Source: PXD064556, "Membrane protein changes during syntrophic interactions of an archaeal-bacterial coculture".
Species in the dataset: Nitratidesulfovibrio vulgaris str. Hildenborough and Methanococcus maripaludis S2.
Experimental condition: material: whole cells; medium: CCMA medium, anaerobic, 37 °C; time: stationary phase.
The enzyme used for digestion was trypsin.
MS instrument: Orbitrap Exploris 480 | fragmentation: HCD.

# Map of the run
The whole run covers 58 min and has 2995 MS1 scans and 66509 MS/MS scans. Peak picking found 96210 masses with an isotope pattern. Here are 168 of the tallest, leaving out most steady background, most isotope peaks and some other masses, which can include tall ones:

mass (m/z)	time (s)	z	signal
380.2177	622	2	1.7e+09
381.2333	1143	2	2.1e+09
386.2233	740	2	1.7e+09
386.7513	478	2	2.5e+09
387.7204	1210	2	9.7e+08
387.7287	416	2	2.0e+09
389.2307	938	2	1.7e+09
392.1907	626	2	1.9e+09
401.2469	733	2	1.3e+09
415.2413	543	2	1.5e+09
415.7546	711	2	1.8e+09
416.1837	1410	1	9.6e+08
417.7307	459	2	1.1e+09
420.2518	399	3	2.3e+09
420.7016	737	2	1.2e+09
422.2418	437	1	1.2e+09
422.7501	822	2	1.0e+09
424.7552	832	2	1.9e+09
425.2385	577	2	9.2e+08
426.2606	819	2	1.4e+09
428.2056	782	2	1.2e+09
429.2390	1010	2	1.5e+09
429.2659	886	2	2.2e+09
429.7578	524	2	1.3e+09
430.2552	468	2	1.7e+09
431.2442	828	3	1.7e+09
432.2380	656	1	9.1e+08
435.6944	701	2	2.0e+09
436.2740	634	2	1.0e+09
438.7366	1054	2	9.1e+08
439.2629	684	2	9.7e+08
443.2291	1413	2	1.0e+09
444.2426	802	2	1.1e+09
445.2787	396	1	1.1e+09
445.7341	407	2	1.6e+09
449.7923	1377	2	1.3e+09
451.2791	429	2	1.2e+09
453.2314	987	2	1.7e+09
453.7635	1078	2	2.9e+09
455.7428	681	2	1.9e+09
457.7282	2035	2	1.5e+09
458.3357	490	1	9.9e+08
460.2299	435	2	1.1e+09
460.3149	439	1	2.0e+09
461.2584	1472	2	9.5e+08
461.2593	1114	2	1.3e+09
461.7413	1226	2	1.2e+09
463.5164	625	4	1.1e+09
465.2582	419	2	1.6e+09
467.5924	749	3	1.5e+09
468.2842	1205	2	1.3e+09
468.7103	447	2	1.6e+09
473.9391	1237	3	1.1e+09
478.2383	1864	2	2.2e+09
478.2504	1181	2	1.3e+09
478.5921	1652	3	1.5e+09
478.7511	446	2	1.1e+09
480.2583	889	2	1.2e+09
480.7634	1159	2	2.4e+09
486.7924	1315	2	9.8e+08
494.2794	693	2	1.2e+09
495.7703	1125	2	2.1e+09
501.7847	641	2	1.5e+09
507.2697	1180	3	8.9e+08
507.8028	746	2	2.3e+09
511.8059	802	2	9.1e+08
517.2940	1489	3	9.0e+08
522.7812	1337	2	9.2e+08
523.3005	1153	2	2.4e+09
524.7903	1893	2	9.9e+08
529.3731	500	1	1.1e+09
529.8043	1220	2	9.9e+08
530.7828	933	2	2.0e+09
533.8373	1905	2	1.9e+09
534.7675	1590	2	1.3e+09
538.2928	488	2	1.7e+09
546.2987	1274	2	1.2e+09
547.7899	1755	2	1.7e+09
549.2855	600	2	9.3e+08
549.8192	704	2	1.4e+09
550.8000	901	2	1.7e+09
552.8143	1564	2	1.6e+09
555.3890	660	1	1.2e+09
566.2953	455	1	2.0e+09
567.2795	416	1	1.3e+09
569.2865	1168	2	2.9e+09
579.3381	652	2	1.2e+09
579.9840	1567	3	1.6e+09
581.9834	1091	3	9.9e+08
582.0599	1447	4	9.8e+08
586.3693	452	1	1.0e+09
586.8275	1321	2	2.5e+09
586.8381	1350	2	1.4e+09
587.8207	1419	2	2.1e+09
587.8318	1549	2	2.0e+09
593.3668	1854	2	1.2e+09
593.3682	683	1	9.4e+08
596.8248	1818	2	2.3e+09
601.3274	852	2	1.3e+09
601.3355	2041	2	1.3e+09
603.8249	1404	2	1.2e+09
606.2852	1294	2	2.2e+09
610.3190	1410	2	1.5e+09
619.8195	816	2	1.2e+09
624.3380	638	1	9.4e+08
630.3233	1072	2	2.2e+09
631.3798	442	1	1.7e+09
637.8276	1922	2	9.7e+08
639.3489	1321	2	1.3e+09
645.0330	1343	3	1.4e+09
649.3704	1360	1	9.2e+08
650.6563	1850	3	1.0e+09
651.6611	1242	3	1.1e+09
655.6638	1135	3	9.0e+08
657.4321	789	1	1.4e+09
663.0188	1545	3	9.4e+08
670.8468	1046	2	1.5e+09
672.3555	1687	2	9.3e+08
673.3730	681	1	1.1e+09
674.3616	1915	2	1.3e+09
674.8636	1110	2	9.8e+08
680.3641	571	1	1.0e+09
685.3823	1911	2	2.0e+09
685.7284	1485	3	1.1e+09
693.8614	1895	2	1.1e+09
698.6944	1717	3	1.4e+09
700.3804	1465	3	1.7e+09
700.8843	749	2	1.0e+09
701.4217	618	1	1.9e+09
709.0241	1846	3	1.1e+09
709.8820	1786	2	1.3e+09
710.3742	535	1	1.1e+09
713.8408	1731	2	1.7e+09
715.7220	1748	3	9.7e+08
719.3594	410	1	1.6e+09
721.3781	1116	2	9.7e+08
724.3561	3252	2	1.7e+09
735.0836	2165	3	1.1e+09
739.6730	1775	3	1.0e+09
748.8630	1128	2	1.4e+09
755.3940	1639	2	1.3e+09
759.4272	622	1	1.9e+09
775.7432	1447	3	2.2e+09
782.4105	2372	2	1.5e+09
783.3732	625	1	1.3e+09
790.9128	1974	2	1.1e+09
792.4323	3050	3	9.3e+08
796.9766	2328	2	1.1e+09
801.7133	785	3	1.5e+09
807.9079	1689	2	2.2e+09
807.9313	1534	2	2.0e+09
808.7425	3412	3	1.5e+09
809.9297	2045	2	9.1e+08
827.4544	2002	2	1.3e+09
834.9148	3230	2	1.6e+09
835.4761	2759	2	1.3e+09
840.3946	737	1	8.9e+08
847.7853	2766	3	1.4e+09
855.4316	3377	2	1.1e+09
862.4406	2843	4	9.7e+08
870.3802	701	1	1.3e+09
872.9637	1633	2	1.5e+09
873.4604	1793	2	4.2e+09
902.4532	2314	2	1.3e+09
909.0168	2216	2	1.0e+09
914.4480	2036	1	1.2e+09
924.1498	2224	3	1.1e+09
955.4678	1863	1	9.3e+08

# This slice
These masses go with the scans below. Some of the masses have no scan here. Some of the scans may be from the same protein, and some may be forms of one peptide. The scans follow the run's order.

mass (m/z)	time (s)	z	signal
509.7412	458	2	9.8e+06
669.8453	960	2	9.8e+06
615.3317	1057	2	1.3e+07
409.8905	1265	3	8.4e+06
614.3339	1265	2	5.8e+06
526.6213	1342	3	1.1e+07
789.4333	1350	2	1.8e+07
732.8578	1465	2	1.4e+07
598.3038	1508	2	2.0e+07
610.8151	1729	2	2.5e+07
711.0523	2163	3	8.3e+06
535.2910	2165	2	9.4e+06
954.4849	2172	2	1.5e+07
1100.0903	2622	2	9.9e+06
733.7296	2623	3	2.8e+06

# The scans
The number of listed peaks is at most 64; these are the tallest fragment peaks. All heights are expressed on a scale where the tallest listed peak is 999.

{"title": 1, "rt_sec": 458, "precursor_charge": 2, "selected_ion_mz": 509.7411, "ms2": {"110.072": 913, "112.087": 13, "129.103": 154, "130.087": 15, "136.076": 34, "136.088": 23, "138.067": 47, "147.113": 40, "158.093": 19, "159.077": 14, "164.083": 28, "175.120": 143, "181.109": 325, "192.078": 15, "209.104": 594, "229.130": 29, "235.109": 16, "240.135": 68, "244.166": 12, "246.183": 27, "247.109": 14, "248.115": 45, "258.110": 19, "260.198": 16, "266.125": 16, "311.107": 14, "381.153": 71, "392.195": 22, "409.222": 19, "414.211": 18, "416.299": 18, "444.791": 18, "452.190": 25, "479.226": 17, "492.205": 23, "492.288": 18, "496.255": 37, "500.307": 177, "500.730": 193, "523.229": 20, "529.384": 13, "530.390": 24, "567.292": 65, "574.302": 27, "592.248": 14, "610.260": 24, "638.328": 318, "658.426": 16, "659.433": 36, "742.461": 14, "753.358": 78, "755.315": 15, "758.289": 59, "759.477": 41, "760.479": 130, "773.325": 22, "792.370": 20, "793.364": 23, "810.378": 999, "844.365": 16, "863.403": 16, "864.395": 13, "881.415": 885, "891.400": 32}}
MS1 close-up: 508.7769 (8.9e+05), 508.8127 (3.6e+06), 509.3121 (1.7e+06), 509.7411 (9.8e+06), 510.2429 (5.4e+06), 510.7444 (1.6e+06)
Proposed peptides: {"HAGDAASYAR": 0.99}
Source protein: Uncharacterized protein (Dvul_0947, A0A0H3A7F6, Nitratidesulfovibrio vulgaris)
Assignments:
- imm H, 110.072
- imm R-NH3, 112.087
- imm Y, 136.076
- y1-NH3+, 158.093
- int(AS), 159.077
- y1+, 175.120
- a2+, 181.109
- b2+, 209.104
- y2-NH3+, 229.130
- int(YA), 235.109
- b3-H2O+, 248.115
- int(DAA), 258.110
- b3+, 266.125
- b4+, 381.153
- y3-NH3+, 392.195
- y3+, 409.222
- b5+, 452.190
- y4-NH3+, 479.226
- y4+, 496.255
- prec-H2O++, 500.730
- b6+, 523.229
- y5+, 567.292
- b7-H2O+, 592.248
- b7+, 610.260
- y6+, 638.328
- y7+, 753.358
- b8-H2O+, 755.315
- b8+, 773.325
- y8-H2O+, 792.370
- y8+, 810.378
- b9+, 844.365
- y9-H2O+, 863.403
- y9-NH3+, 864.395
- y9+, 881.415

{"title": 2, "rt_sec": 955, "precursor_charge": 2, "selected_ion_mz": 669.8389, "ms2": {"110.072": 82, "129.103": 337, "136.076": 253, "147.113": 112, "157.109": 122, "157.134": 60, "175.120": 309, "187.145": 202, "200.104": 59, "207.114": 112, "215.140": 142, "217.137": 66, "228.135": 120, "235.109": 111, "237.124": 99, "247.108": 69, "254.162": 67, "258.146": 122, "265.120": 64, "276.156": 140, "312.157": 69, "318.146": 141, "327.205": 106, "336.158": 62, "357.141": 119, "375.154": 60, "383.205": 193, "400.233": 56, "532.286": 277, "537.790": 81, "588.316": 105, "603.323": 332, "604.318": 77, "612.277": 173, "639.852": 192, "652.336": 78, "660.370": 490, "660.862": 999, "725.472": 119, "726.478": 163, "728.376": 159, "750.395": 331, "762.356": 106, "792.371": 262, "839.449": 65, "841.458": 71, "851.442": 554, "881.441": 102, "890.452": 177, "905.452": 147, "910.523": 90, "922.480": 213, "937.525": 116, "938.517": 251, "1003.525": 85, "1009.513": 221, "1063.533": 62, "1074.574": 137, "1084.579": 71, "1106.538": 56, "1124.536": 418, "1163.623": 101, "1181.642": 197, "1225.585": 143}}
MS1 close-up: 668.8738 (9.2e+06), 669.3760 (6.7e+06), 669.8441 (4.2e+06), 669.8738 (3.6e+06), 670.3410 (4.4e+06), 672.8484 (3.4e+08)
Proposed peptides: {"ITDSATFAGTAQR": 0.99}
Source protein: Uncharacterized protein (Dvul_0947, A0A0H3A7F6, Nitratidesulfovibrio vulgaris)
Assignments:
- y1-H2O+, 157.109
- y1+, 175.120
- a2+, 187.145
- b2+, 215.140
- b3-H2O+, 312.157
- int(TDSA), 375.154
- y5+, 532.286
- y6+, 603.323
- y7+, 750.395
- y8+, 851.442
- y9-NH3+, 905.452
- y9+, 922.480
- y10+, 1009.513
- y11+, 1124.536
- y12+, 1225.585
Likely also present: YTALKEELDEK (2+, m/z 669.84): y1+ 147.113, b2+ 265.120, y2+ 276.156, b3+ 336.158, y6+ 762.356, y7+ 890.452, b9+ 1063.533, y9+ 1074.574

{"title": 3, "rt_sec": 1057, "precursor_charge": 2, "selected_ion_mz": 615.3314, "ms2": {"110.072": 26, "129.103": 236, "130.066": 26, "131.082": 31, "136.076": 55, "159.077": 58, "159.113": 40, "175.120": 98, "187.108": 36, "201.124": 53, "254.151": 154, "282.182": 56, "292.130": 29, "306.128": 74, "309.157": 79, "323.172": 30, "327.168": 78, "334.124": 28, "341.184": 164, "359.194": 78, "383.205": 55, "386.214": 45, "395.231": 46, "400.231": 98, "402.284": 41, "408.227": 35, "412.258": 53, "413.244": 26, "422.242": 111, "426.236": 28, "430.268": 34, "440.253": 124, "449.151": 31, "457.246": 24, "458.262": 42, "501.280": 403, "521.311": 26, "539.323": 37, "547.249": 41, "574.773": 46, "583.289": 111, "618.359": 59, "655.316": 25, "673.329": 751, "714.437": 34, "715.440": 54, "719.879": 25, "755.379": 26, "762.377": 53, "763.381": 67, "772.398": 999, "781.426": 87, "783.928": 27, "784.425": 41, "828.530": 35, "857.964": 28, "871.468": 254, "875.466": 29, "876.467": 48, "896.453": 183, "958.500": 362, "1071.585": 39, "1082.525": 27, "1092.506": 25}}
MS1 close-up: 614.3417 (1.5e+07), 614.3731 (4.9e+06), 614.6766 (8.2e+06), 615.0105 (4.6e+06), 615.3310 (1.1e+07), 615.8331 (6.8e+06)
Proposed peptides: {"GTLSVVGDTPQR": 0.99}
Source protein: Uncharacterized protein (Dvul_0947, A0A0H3A7F6, Nitratidesulfovibrio vulgaris)
Assignments:
- a2+, 131.082
- b2+, 159.077
- int(SV-CO), 159.113
- y1+, 175.120
- int(SV), 187.108
- int(LS), 201.124
- b3-H2O+, 254.151
- int(TPQ-H2O), 309.157
- int(TPQ), 327.168
- b4-H2O+, 341.184
- b4+, 359.194
- y3-NH3+, 383.205
- y3+, 400.231
- a5+, 430.268
- b5-H2O+, 440.253
- b5+, 458.262
- y4+, 501.280
- b6-H2O+, 539.323
- y6-H2O+, 655.316
- y6+, 673.329
- y7+, 772.398
- y8+, 871.468
- y9+, 958.500
- y10+, 1071.585
Likely also present: M[Oxidation]WDYTDKVR (2+, m/z 615.29): b2+ 334.124, y3+ 402.284, b3+ 449.151, y5+ 618.359, y6+ 781.426, y7+ 896.453, y8+ 1082.525

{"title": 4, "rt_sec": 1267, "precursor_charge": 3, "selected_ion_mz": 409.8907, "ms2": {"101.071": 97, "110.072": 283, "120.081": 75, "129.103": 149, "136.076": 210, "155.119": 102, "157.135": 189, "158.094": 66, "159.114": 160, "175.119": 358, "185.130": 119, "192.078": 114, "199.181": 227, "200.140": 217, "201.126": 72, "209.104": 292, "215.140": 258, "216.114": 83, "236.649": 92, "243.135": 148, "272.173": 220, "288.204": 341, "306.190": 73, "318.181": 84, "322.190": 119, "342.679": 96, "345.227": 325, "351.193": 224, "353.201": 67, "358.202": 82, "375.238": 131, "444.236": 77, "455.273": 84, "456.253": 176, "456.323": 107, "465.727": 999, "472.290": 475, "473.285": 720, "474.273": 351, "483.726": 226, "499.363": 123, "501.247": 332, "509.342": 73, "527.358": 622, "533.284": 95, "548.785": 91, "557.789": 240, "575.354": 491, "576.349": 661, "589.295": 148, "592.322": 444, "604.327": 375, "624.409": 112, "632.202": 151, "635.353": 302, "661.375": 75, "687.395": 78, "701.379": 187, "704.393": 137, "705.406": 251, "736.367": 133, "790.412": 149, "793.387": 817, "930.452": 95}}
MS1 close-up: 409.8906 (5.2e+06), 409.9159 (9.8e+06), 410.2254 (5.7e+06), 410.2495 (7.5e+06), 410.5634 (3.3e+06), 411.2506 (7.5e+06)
Proposed peptides: {"LLAHGFDGEIR": 0.99}
Source protein: Uncharacterized protein (Dvul_0947, A0A0H3A7F6, Nitratidesulfovibrio vulgaris)
Assignments:
- imm H, 110.072
- imm F, 120.081
- y1-NH3+, 158.094
- y1+, 175.119
- a2+, 199.181
- y2+, 288.204
- int(LAH), 322.190
- y4-H2O+, 456.253
- y8++, 465.727
- y4+, 474.273
- y9++, 501.247
- y10-H2O++, 548.785
- y10++, 557.789
- y5+, 589.295
- y6+, 736.367
- y7+, 793.387
- y8+, 930.452
Likely also present: KITLAPMQAVR (3+, m/z 409.92): y3+ 345.227, b4+ 456.323, y4+ 473.285, b5+ 527.358, y5+ 604.327, b6+ 624.409, y6+ 701.379

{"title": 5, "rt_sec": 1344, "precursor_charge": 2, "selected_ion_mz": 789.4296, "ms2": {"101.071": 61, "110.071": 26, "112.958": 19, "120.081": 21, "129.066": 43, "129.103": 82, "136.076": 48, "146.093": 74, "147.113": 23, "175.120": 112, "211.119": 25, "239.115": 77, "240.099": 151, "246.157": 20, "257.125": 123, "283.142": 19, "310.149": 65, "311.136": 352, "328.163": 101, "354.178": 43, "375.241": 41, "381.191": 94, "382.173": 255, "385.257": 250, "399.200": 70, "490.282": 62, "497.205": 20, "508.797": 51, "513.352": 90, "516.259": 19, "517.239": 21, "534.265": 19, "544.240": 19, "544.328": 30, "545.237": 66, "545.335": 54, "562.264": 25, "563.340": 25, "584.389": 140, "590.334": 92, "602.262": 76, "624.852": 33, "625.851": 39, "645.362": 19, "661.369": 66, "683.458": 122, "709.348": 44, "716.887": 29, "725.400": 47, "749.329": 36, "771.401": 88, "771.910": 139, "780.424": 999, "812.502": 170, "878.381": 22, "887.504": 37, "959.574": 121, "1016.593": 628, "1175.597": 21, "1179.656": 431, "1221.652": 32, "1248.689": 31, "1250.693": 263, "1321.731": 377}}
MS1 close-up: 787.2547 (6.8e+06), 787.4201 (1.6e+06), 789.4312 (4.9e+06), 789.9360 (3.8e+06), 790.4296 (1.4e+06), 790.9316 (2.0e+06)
Proposed peptides: {"QQAAYGFEVAKPIR": 0.99}
Source protein: Uncharacterized protein (Dvul_0947, A0A0H3A7F6, Nitratidesulfovibrio vulgaris)
Assignments:
- a1+, 101.071
- imm F, 120.081
- imm Y, 136.076
- y1+, 175.120
- b2-H2O+, 239.115
- b2-NH3+, 240.099
- b2+, 257.125
- b3-H2O+, 310.149
- b3-NH3+, 311.136
- b3+, 328.163
- b4-H2O+, 381.191
- b4-NH3+, 382.173
- y3+, 385.257
- b4+, 399.200
- int(YGFE), 497.205
- y9++, 508.797
- y4+, 513.352
- a5+, 534.265
- b5-NH3+, 545.237
- b5+, 562.264
- y5+, 584.389
- y10++, 590.334
- b6-NH3+, 602.262
- y11++, 625.851
- y12++, 661.369
- y6+, 683.458
- y13-NH3++, 716.887
- y13++, 725.400
- b7-NH3+, 749.329
- prec-H2O++, 780.424
- y7+, 812.502
- y8+, 959.574
- y9+, 1016.593
- b11-H2O+, 1175.597
- y10+, 1179.656
- y11+, 1250.693
- y12+, 1321.731

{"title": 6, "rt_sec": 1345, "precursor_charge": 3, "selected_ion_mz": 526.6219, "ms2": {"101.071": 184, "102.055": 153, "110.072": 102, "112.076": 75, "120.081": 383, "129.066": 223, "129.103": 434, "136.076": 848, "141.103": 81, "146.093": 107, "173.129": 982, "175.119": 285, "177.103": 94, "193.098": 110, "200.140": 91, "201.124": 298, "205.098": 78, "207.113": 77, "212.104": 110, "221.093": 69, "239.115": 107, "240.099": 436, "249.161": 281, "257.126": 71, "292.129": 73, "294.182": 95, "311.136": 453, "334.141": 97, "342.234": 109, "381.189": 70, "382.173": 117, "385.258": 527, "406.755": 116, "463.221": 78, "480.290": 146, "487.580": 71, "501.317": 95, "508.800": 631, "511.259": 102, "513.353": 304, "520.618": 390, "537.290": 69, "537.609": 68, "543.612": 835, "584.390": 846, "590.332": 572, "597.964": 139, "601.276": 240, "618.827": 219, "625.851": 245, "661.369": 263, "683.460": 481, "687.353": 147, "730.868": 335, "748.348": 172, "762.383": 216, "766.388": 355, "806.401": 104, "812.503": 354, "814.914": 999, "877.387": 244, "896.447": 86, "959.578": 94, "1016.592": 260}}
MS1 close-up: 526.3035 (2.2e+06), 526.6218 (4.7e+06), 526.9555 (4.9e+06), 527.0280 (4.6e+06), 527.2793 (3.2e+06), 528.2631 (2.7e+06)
Same neutral mass as scan 5, at another charge and at about the same time. Recurring here: scan 5's y6+, y7+, y8+, y9+, y9++, y10++, y11++ and y12++.
Proposed peptides: {"QQAAYGFEVAKPIR": 0.99}
Source protein: Uncharacterized protein (Dvul_0947, A0A0H3A7F6, Nitratidesulfovibrio vulgaris)
Assignments:
- a1+, 101.071
- imm E, 102.055
- imm F, 120.081
- imm Y, 136.076
- y1+, 175.119
- int(GF-CO), 177.103
- int(YG-CO), 193.098
- int(AK), 200.140
- int(GF), 205.098
- int(YG), 221.093
- b2-H2O+, 239.115
- b2-NH3+, 240.099
- b2+, 257.126
- int(AYG), 292.129
- b3-NH3+, 311.136
- int(GFE), 334.141
- y6++, 342.234
- b4-H2O+, 381.189
- b4-NH3+, 382.173
- y3+, 385.258
- y7++, 406.755
- y8++, 480.290
- y9++, 508.800
- y4+, 513.353
- prec-H2O+++, 520.618
- y5+, 584.390
- y10++, 590.332
- b6-H2O+, 601.276
- y11++, 625.851
- y12++, 661.369
- y6+, 683.460
- b7-H2O+, 748.348
- y7+, 812.503
- b8-H2O+, 877.387
- y8+, 959.578
- y9+, 1016.592

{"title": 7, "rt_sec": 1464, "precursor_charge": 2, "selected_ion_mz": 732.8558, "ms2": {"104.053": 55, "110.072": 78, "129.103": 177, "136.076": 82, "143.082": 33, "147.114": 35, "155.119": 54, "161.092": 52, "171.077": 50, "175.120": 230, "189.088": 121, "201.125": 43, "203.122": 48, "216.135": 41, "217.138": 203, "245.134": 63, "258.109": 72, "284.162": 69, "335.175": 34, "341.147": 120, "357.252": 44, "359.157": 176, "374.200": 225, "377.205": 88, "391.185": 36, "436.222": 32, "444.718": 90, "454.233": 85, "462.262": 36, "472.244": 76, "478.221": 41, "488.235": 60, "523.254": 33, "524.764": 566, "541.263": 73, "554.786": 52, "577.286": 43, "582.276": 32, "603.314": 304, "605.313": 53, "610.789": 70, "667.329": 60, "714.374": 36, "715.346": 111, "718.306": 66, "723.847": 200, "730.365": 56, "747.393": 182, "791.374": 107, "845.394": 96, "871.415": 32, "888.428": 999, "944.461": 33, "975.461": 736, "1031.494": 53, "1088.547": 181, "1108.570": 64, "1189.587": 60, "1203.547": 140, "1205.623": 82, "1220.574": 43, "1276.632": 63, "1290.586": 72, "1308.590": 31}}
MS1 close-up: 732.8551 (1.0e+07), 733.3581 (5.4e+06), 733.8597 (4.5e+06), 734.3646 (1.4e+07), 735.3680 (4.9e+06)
Proposed peptides: {"STSTLSPGEIDAMR": 0.99}
Source protein: Uncharacterized protein (Dvul_0947, A0A0H3A7F6, Nitratidesulfovibrio vulgaris)
Assignments:
- imm M, 104.053
- a2+, 161.092
- b2-H2O+, 171.077
- y1+, 175.120
- b2+, 189.088
- int(LS), 201.125
- b3-H2O+, 258.109
- b4-H2O+, 359.157
- y8++, 444.718
- b5-H2O+, 472.244
- y9++, 488.235
- b6+, 577.286
- y5+, 605.313
- prec-H2O++, 723.847
- y7+, 791.374
- y8+, 888.428
- y9+, 975.461
- y10+, 1088.547
- y11+, 1189.587
- y12+, 1276.632
- b13+, 1290.586

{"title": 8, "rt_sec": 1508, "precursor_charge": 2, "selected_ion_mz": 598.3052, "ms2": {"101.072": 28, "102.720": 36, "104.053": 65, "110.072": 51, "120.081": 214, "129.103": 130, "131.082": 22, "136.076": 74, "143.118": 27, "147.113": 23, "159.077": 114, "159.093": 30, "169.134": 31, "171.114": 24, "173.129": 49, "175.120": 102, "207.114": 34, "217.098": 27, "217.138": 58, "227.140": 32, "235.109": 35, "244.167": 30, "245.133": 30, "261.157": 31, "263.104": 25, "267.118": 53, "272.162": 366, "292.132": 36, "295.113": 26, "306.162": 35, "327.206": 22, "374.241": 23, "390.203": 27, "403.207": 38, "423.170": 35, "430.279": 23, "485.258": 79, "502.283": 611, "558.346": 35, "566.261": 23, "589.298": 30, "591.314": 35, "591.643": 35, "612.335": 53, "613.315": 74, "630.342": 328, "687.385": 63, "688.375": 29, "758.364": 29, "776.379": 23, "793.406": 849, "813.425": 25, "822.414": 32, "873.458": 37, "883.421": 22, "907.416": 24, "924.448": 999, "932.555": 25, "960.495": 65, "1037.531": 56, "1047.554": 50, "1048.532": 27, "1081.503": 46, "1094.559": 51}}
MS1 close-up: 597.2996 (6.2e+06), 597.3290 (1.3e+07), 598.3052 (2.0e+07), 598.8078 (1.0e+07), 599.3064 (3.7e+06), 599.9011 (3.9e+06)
Proposed peptides: {"TGIMYQPVMR": 0.99}
Source protein: Uncharacterized protein (Dvul_0947, A0A0H3A7F6, Nitratidesulfovibrio vulgaris)
Assignments:
- imm Q, 101.072
- imm M, 104.053
- a2+, 131.082
- imm Y, 136.076
- int(GI-CO), 143.118
- b2+, 159.077
- int(GI), 171.114
- y1+, 175.120
- int(IM-CO), 217.138
- a3+, 244.167
- int(IM), 245.133
- int(MY-CO), 267.118
- b3+, 272.162
- int(YQ), 292.132
- int(MY), 295.113
- y2+, 306.162
- b4+, 403.207
- int(MYQ), 423.170
- y4-NH3+, 485.258
- y4+, 502.283
- prec-H2O++, 589.298
- y5-NH3+, 613.315
- y5+, 630.342
- y6-NH3+, 776.379
- y6+, 793.406
- y7-NH3+, 907.416
- y7+, 924.448
- y8+, 1037.531
- y9+, 1094.559

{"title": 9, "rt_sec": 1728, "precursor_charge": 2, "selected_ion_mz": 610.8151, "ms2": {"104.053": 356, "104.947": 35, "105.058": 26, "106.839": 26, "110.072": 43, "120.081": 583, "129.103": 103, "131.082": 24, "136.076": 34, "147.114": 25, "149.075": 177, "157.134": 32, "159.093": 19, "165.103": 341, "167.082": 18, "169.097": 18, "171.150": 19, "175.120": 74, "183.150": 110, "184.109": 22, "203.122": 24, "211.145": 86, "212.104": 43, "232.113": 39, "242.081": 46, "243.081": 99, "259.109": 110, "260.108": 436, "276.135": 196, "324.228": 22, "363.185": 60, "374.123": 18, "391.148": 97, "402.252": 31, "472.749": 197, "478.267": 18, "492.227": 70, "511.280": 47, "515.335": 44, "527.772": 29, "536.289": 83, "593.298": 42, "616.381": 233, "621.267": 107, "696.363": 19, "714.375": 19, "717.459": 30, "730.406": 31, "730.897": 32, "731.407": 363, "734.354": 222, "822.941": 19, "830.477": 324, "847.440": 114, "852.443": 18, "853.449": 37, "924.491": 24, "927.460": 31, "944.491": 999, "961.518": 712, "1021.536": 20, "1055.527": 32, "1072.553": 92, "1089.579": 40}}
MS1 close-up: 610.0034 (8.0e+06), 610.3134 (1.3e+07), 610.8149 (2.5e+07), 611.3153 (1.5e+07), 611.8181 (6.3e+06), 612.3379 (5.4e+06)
Proposed peptides: {"MQMVDTLNLR": 0.99}
Source protein: Uncharacterized protein (Dvul_0947, A0A0H3A7F6, Nitratidesulfovibrio vulgaris)
Assignments:
- imm M, 104.053
- imm M 13C, 105.058
- y1+, 175.120
- a2+, 232.113
- b2-NH3+, 243.081
- b2+, 260.108
- b3-NH3+, 374.123
- b3+, 391.148
- y3+, 402.252
- y8-NH3++, 472.749
- y4+, 515.335
- y9-H2O++, 536.289
- y5+, 616.381
- y6+, 731.407
- y7+, 830.477
- y8-NH3+, 944.491
- y8+, 961.518
- y9-NH3+, 1072.553
- y9+, 1089.579

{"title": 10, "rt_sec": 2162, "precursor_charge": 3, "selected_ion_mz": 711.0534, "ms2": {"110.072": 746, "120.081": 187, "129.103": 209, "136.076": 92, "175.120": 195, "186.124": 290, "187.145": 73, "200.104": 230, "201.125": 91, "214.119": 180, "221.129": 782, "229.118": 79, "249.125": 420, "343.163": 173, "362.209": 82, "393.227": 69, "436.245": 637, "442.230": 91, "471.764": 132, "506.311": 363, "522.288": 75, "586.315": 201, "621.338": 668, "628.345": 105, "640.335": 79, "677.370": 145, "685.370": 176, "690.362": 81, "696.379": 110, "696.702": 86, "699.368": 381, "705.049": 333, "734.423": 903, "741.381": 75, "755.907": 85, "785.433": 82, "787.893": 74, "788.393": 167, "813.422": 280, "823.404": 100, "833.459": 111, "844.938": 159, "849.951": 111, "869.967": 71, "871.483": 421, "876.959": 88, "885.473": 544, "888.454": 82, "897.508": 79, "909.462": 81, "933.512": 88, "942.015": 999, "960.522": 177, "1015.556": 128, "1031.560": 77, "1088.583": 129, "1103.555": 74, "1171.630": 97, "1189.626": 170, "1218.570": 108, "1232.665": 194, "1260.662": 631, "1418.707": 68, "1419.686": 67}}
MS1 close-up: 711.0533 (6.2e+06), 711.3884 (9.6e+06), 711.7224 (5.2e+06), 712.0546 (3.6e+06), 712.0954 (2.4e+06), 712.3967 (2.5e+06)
Proposed peptides: {"TFLAERIEAGTAHLDLFAR": 0.99}
Source protein: Uncharacterized protein (Dvul_0947, A0A0H3A7F6, Nitratidesulfovibrio vulgaris)
Assignments:
- imm H, 110.072
- imm F, 120.081
- y1+, 175.120
- int(LD-CO), 201.125
- a2+, 221.129
- int(LD), 229.118
- b2+, 249.125
- b3+, 362.209
- y3+, 393.227
- y7++, 436.245
- y8++, 471.764
- y4+, 506.311
- y9++, 522.288
- y11++, 586.315
- y5+, 621.338
- y17+++, 628.345
- y18+++, 677.370
- b13-H2O++, 690.362
- b13++, 699.368
- prec-H2O+++, 705.049
- y6+, 734.423
- b14++, 755.907
- y14++, 785.433
- b15++, 813.422
- y15++, 849.951
- b16++, 869.967
- y7+, 871.483
- y16-NH3++, 876.959
- y16++, 885.473
- y17++, 942.015
- b8+, 960.522
- y18++, 1015.556
- b9+, 1031.560
- b10+, 1088.583
- y11+, 1171.630
- b11+, 1189.626
- a12+, 1232.665
- b12+, 1260.662
Likely also present: NVEVIGVSIDSQFTHAAWR (3+, m/z 710.37): b2+ 214.119, b3+ 343.163, b4+ 442.230, y5+ 640.335, y6+ 741.381, y7+ 888.454, y10+ 1218.570

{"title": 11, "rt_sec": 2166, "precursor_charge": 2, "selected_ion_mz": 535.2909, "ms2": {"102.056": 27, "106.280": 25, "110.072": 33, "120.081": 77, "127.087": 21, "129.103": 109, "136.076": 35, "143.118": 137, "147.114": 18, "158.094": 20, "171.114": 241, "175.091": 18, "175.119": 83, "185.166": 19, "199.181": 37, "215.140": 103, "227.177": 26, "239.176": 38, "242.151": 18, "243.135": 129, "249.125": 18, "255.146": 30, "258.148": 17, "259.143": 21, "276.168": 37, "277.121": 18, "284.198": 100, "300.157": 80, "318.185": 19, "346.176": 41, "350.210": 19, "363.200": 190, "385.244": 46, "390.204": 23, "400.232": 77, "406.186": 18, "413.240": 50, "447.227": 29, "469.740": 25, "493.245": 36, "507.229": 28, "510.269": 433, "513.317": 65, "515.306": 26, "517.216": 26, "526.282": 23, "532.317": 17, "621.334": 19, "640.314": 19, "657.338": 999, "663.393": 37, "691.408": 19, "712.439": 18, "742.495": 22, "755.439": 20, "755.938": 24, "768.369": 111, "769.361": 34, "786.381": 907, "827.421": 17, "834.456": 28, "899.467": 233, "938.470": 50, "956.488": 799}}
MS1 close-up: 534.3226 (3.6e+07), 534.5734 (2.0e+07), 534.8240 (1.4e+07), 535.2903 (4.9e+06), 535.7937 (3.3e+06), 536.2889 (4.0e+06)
Proposed peptides: {"LGLEFFSTR": 0.99}
Source protein: Uncharacterized protein (Dvul_0947, A0A0H3A7F6, Nitratidesulfovibrio vulgaris)
Assignments:
- imm E, 102.056
- imm F, 120.081
- a2+, 143.118
- y1-NH3+, 158.094
- b2+, 171.114
- y1+, 175.119
- int(LE-CO), 215.140
- int(LE), 243.135
- int(EF-CO), 249.125
- y2-NH3+, 259.143
- y2+, 276.168
- int(EF), 277.121
- b3+, 284.198
- int(GLE), 300.157
- y3-NH3+, 346.176
- y3+, 363.200
- a4+, 385.244
- int(LEF), 390.204
- b4+, 413.240
- int(GLEF), 447.227
- y8-H2O++, 469.740
- y4-NH3+, 493.245
- y4+, 510.269
- prec-H2O++, 526.282
- y5-NH3+, 640.314
- y5+, 657.338
- y6-H2O+, 768.369
- y6-NH3+, 769.361
- y6+, 786.381
- y7+, 899.467
- y8-H2O+, 938.470
- y8+, 956.488

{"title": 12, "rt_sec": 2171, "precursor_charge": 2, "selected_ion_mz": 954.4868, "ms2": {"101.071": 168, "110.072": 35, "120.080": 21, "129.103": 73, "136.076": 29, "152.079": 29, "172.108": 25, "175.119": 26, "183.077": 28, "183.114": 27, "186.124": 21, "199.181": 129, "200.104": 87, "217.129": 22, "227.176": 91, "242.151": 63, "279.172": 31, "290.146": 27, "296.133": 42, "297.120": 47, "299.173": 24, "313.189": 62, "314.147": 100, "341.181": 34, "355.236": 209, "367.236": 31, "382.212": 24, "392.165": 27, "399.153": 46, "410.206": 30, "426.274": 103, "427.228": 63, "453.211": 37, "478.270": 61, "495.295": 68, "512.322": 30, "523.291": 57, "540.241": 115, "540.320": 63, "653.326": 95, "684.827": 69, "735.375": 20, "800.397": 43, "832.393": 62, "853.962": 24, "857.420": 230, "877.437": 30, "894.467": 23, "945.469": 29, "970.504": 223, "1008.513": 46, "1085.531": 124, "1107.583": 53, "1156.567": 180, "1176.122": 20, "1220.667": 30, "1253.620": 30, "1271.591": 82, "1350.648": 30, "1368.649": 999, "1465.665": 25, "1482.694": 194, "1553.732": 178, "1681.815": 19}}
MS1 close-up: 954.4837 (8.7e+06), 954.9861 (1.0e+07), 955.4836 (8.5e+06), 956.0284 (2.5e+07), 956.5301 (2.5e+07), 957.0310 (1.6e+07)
Proposed peptides: {"LLQANPDADIGFLSYRD": 0.99}
Source protein: Uncharacterized protein (Dvul_0947, A0A0H3A7F6, Nitratidesulfovibrio vulgaris)
Assignments:
- imm Q, 101.071
- imm F, 120.080
- imm Y, 136.076
- int(QA-CO), 172.108
- a2+, 199.181
- int(QA), 200.104
- b2+, 227.176
- int(LQ), 242.151
- y2+, 290.146
- int(LQA), 313.189
- int(QAN), 314.147
- b3+, 355.236
- int(PDAD), 399.153
- b4+, 426.274
- y3+, 453.211
- a5+, 512.322
- b5-NH3+, 523.291
- y4+, 540.241
- b5+, 540.320
- y5+, 653.326
- y12++, 684.827
- b7-NH3+, 735.375
- y6+, 800.397
- y15-H2O++, 832.393
- y7+, 857.420
- prec-H2O++, 945.469
- y8+, 970.504
- y9+, 1085.531
- y10+, 1156.567
- y11+, 1271.591
- y12-H2O+, 1350.648
- y12+, 1368.649
- y13-NH3+, 1465.665
- y13+, 1482.694
- y14+, 1553.732

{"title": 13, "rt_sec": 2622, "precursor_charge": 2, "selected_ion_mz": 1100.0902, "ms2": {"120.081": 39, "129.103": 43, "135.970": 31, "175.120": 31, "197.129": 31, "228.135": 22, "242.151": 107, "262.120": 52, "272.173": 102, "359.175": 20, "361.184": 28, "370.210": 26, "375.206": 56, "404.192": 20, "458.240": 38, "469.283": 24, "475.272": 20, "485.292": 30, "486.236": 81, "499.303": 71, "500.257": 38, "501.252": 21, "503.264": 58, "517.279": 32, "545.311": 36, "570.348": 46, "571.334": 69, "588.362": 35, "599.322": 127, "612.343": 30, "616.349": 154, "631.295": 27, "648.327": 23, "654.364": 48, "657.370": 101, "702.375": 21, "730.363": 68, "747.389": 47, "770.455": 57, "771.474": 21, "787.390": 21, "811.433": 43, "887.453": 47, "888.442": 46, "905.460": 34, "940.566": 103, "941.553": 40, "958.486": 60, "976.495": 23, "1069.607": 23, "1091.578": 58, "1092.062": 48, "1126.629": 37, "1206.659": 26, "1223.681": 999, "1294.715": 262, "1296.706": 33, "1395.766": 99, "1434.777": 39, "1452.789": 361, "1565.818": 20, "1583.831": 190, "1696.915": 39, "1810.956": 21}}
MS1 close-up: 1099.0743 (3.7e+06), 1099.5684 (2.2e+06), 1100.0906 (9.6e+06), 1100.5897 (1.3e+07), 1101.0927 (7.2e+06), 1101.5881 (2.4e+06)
Proposed peptides: {"AAVFNLMGTAPGEGLLSAGGLPR": 0.99}
Source protein: Uncharacterized protein (Dvul_0947, A0A0H3A7F6, Nitratidesulfovibrio vulgaris)
Assignments:
- imm F, 120.081
- y1+, 175.120
- int(NL), 228.135
- b3+, 242.151
- int(FN), 262.120
- y2+, 272.173
- int(NLM), 359.175
- int(FNL), 375.206
- a5+, 475.272
- b5-NH3+, 486.236
- y5+, 499.303
- b5+, 503.264
- b6-NH3+, 599.322
- y13++, 612.343
- b6+, 616.349
- y7+, 657.370
- b7-NH3+, 730.363
- b7+, 747.389
- y8+, 770.455
- b8-NH3+, 787.390
- b9-H2O+, 887.453
- b9+, 905.460
- y10+, 940.566
- b10-H2O+, 958.486
- b10+, 976.495
- y11+, 1069.607
- prec-NH3++, 1091.578
- y12+, 1126.629
- y13-NH3+, 1206.659
- y13+, 1223.681
- y14+, 1294.715
- y15+, 1395.766
- y16-H2O+, 1434.777
- y16+, 1452.789
- y17-H2O+, 1565.818
- y17+, 1583.831
- y18+, 1696.915
- y19+, 1810.956

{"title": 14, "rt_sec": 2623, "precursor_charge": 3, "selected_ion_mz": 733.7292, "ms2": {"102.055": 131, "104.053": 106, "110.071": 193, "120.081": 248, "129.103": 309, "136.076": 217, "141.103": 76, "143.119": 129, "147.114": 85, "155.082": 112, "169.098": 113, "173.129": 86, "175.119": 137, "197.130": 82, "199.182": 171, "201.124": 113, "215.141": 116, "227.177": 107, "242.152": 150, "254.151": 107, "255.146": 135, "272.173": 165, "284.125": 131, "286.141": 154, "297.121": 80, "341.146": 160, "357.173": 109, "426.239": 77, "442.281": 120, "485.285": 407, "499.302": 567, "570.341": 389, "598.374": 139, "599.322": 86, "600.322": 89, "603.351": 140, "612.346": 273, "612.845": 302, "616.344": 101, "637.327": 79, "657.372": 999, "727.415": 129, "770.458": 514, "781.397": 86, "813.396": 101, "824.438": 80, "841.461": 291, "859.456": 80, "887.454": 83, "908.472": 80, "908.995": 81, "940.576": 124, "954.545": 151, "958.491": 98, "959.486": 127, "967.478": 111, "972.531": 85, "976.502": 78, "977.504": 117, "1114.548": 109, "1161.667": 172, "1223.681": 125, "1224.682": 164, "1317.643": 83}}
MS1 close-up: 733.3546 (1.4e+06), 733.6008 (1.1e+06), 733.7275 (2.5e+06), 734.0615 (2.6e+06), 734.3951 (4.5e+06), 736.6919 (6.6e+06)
The same neutral mass as scan 13, at another charge and at about the same time. Shared peaks include that scan's b10+, y1+, y2+, y5+, y7+, y8+, y13+ and y13++.
Proposed peptides: {"AAVFNLMGTAPGEGLLSAGGLPR": 0.99}
Source protein: Uncharacterized protein (Dvul_0947, A0A0H3A7F6, Nitratidesulfovibrio vulgaris)
Assignments:
- imm E, 102.055
- imm M, 104.053
- imm F, 120.081
- int(AP-CO), 141.103
- int(PG), 155.082
- int(AP), 169.098
- int(LS-CO), 173.129
- y1+, 175.119
- int(LL-CO), 199.182
- int(LS), 201.124
- int(LL), 227.177
- b3+, 242.152
- y2-NH3+, 255.146
- y2+, 272.173
- int(PGE), 284.125
- int(PGEG), 341.146
- y4+, 442.281
- y5+, 499.302
- y6+, 570.341
- b6-NH3+, 599.322
- y13++, 612.346
- y13++ 13C, 612.845
- b6+, 616.344
- y7+, 657.372
- y8+, 770.458
- b9-H2O+, 887.454
- b10-H2O+, 958.491
- b10+, 976.502
- y13+, 1223.681
- y13+ 13C, 1224.682
Likely also present: EQGALDKFEEVLNEIPNVR (3+, m/z 734.05): y4+ 485.285, y5+ 598.374, y6+ 727.415, y7+ 841.461, y8+ 954.545

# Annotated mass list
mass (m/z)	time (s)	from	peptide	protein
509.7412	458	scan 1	HAGDAASYAR	Uncharacterized protein (A0A0H3A7F6)
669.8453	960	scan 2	ITDSATFAGTAQR	Uncharacterized protein (A0A0H3A7F6)
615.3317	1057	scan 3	GTLSVVGDTPQR	Uncharacterized protein (A0A0H3A7F6)
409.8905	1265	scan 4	LLAHGFDGEIR	Uncharacterized protein (A0A0H3A7F6)
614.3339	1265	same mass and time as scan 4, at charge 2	LLAHGFDGEIR	Uncharacterized protein (A0A0H3A7F6)
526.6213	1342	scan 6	QQAAYGFEVAKPIR	Uncharacterized protein (A0A0H3A7F6)
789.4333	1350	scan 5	QQAAYGFEVAKPIR	Uncharacterized protein (A0A0H3A7F6)
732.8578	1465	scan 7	STSTLSPGEIDAMR	Uncharacterized protein (A0A0H3A7F6)
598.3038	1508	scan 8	TGIMYQPVMR	Uncharacterized protein (A0A0H3A7F6)
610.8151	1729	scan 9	MQMVDTLNLR	Uncharacterized protein (A0A0H3A7F6)
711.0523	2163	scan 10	TFLAERIEAGTAHLDLFAR	Uncharacterized protein (A0A0H3A7F6)
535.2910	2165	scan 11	LGLEFFSTR	Uncharacterized protein (A0A0H3A7F6)
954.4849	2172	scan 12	LLQANPDADIGFLSYRD	Uncharacterized protein (A0A0H3A7F6)
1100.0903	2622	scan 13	AAVFNLMGTAPGEGLLSAGGLPR	Uncharacterized protein (A0A0H3A7F6)
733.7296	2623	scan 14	AAVFNLMGTAPGEGLLSAGGLPR	Uncharacterized protein (A0A0H3A7F6)

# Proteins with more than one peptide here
- Scans 1, 2, 3, 4, 5, 6, 7, 8, 9, 10, 11, 12, 13 and 14: 12 peptides of Uncharacterized protein (Dvul_0947, A0A0H3A7F6, Nitratidesulfovibrio vulgaris). These scans cover residues 7-16, 112-151, 154-196, 210-228, 256-266, 344-352, 368-380 and 403-419 of its 419 residues.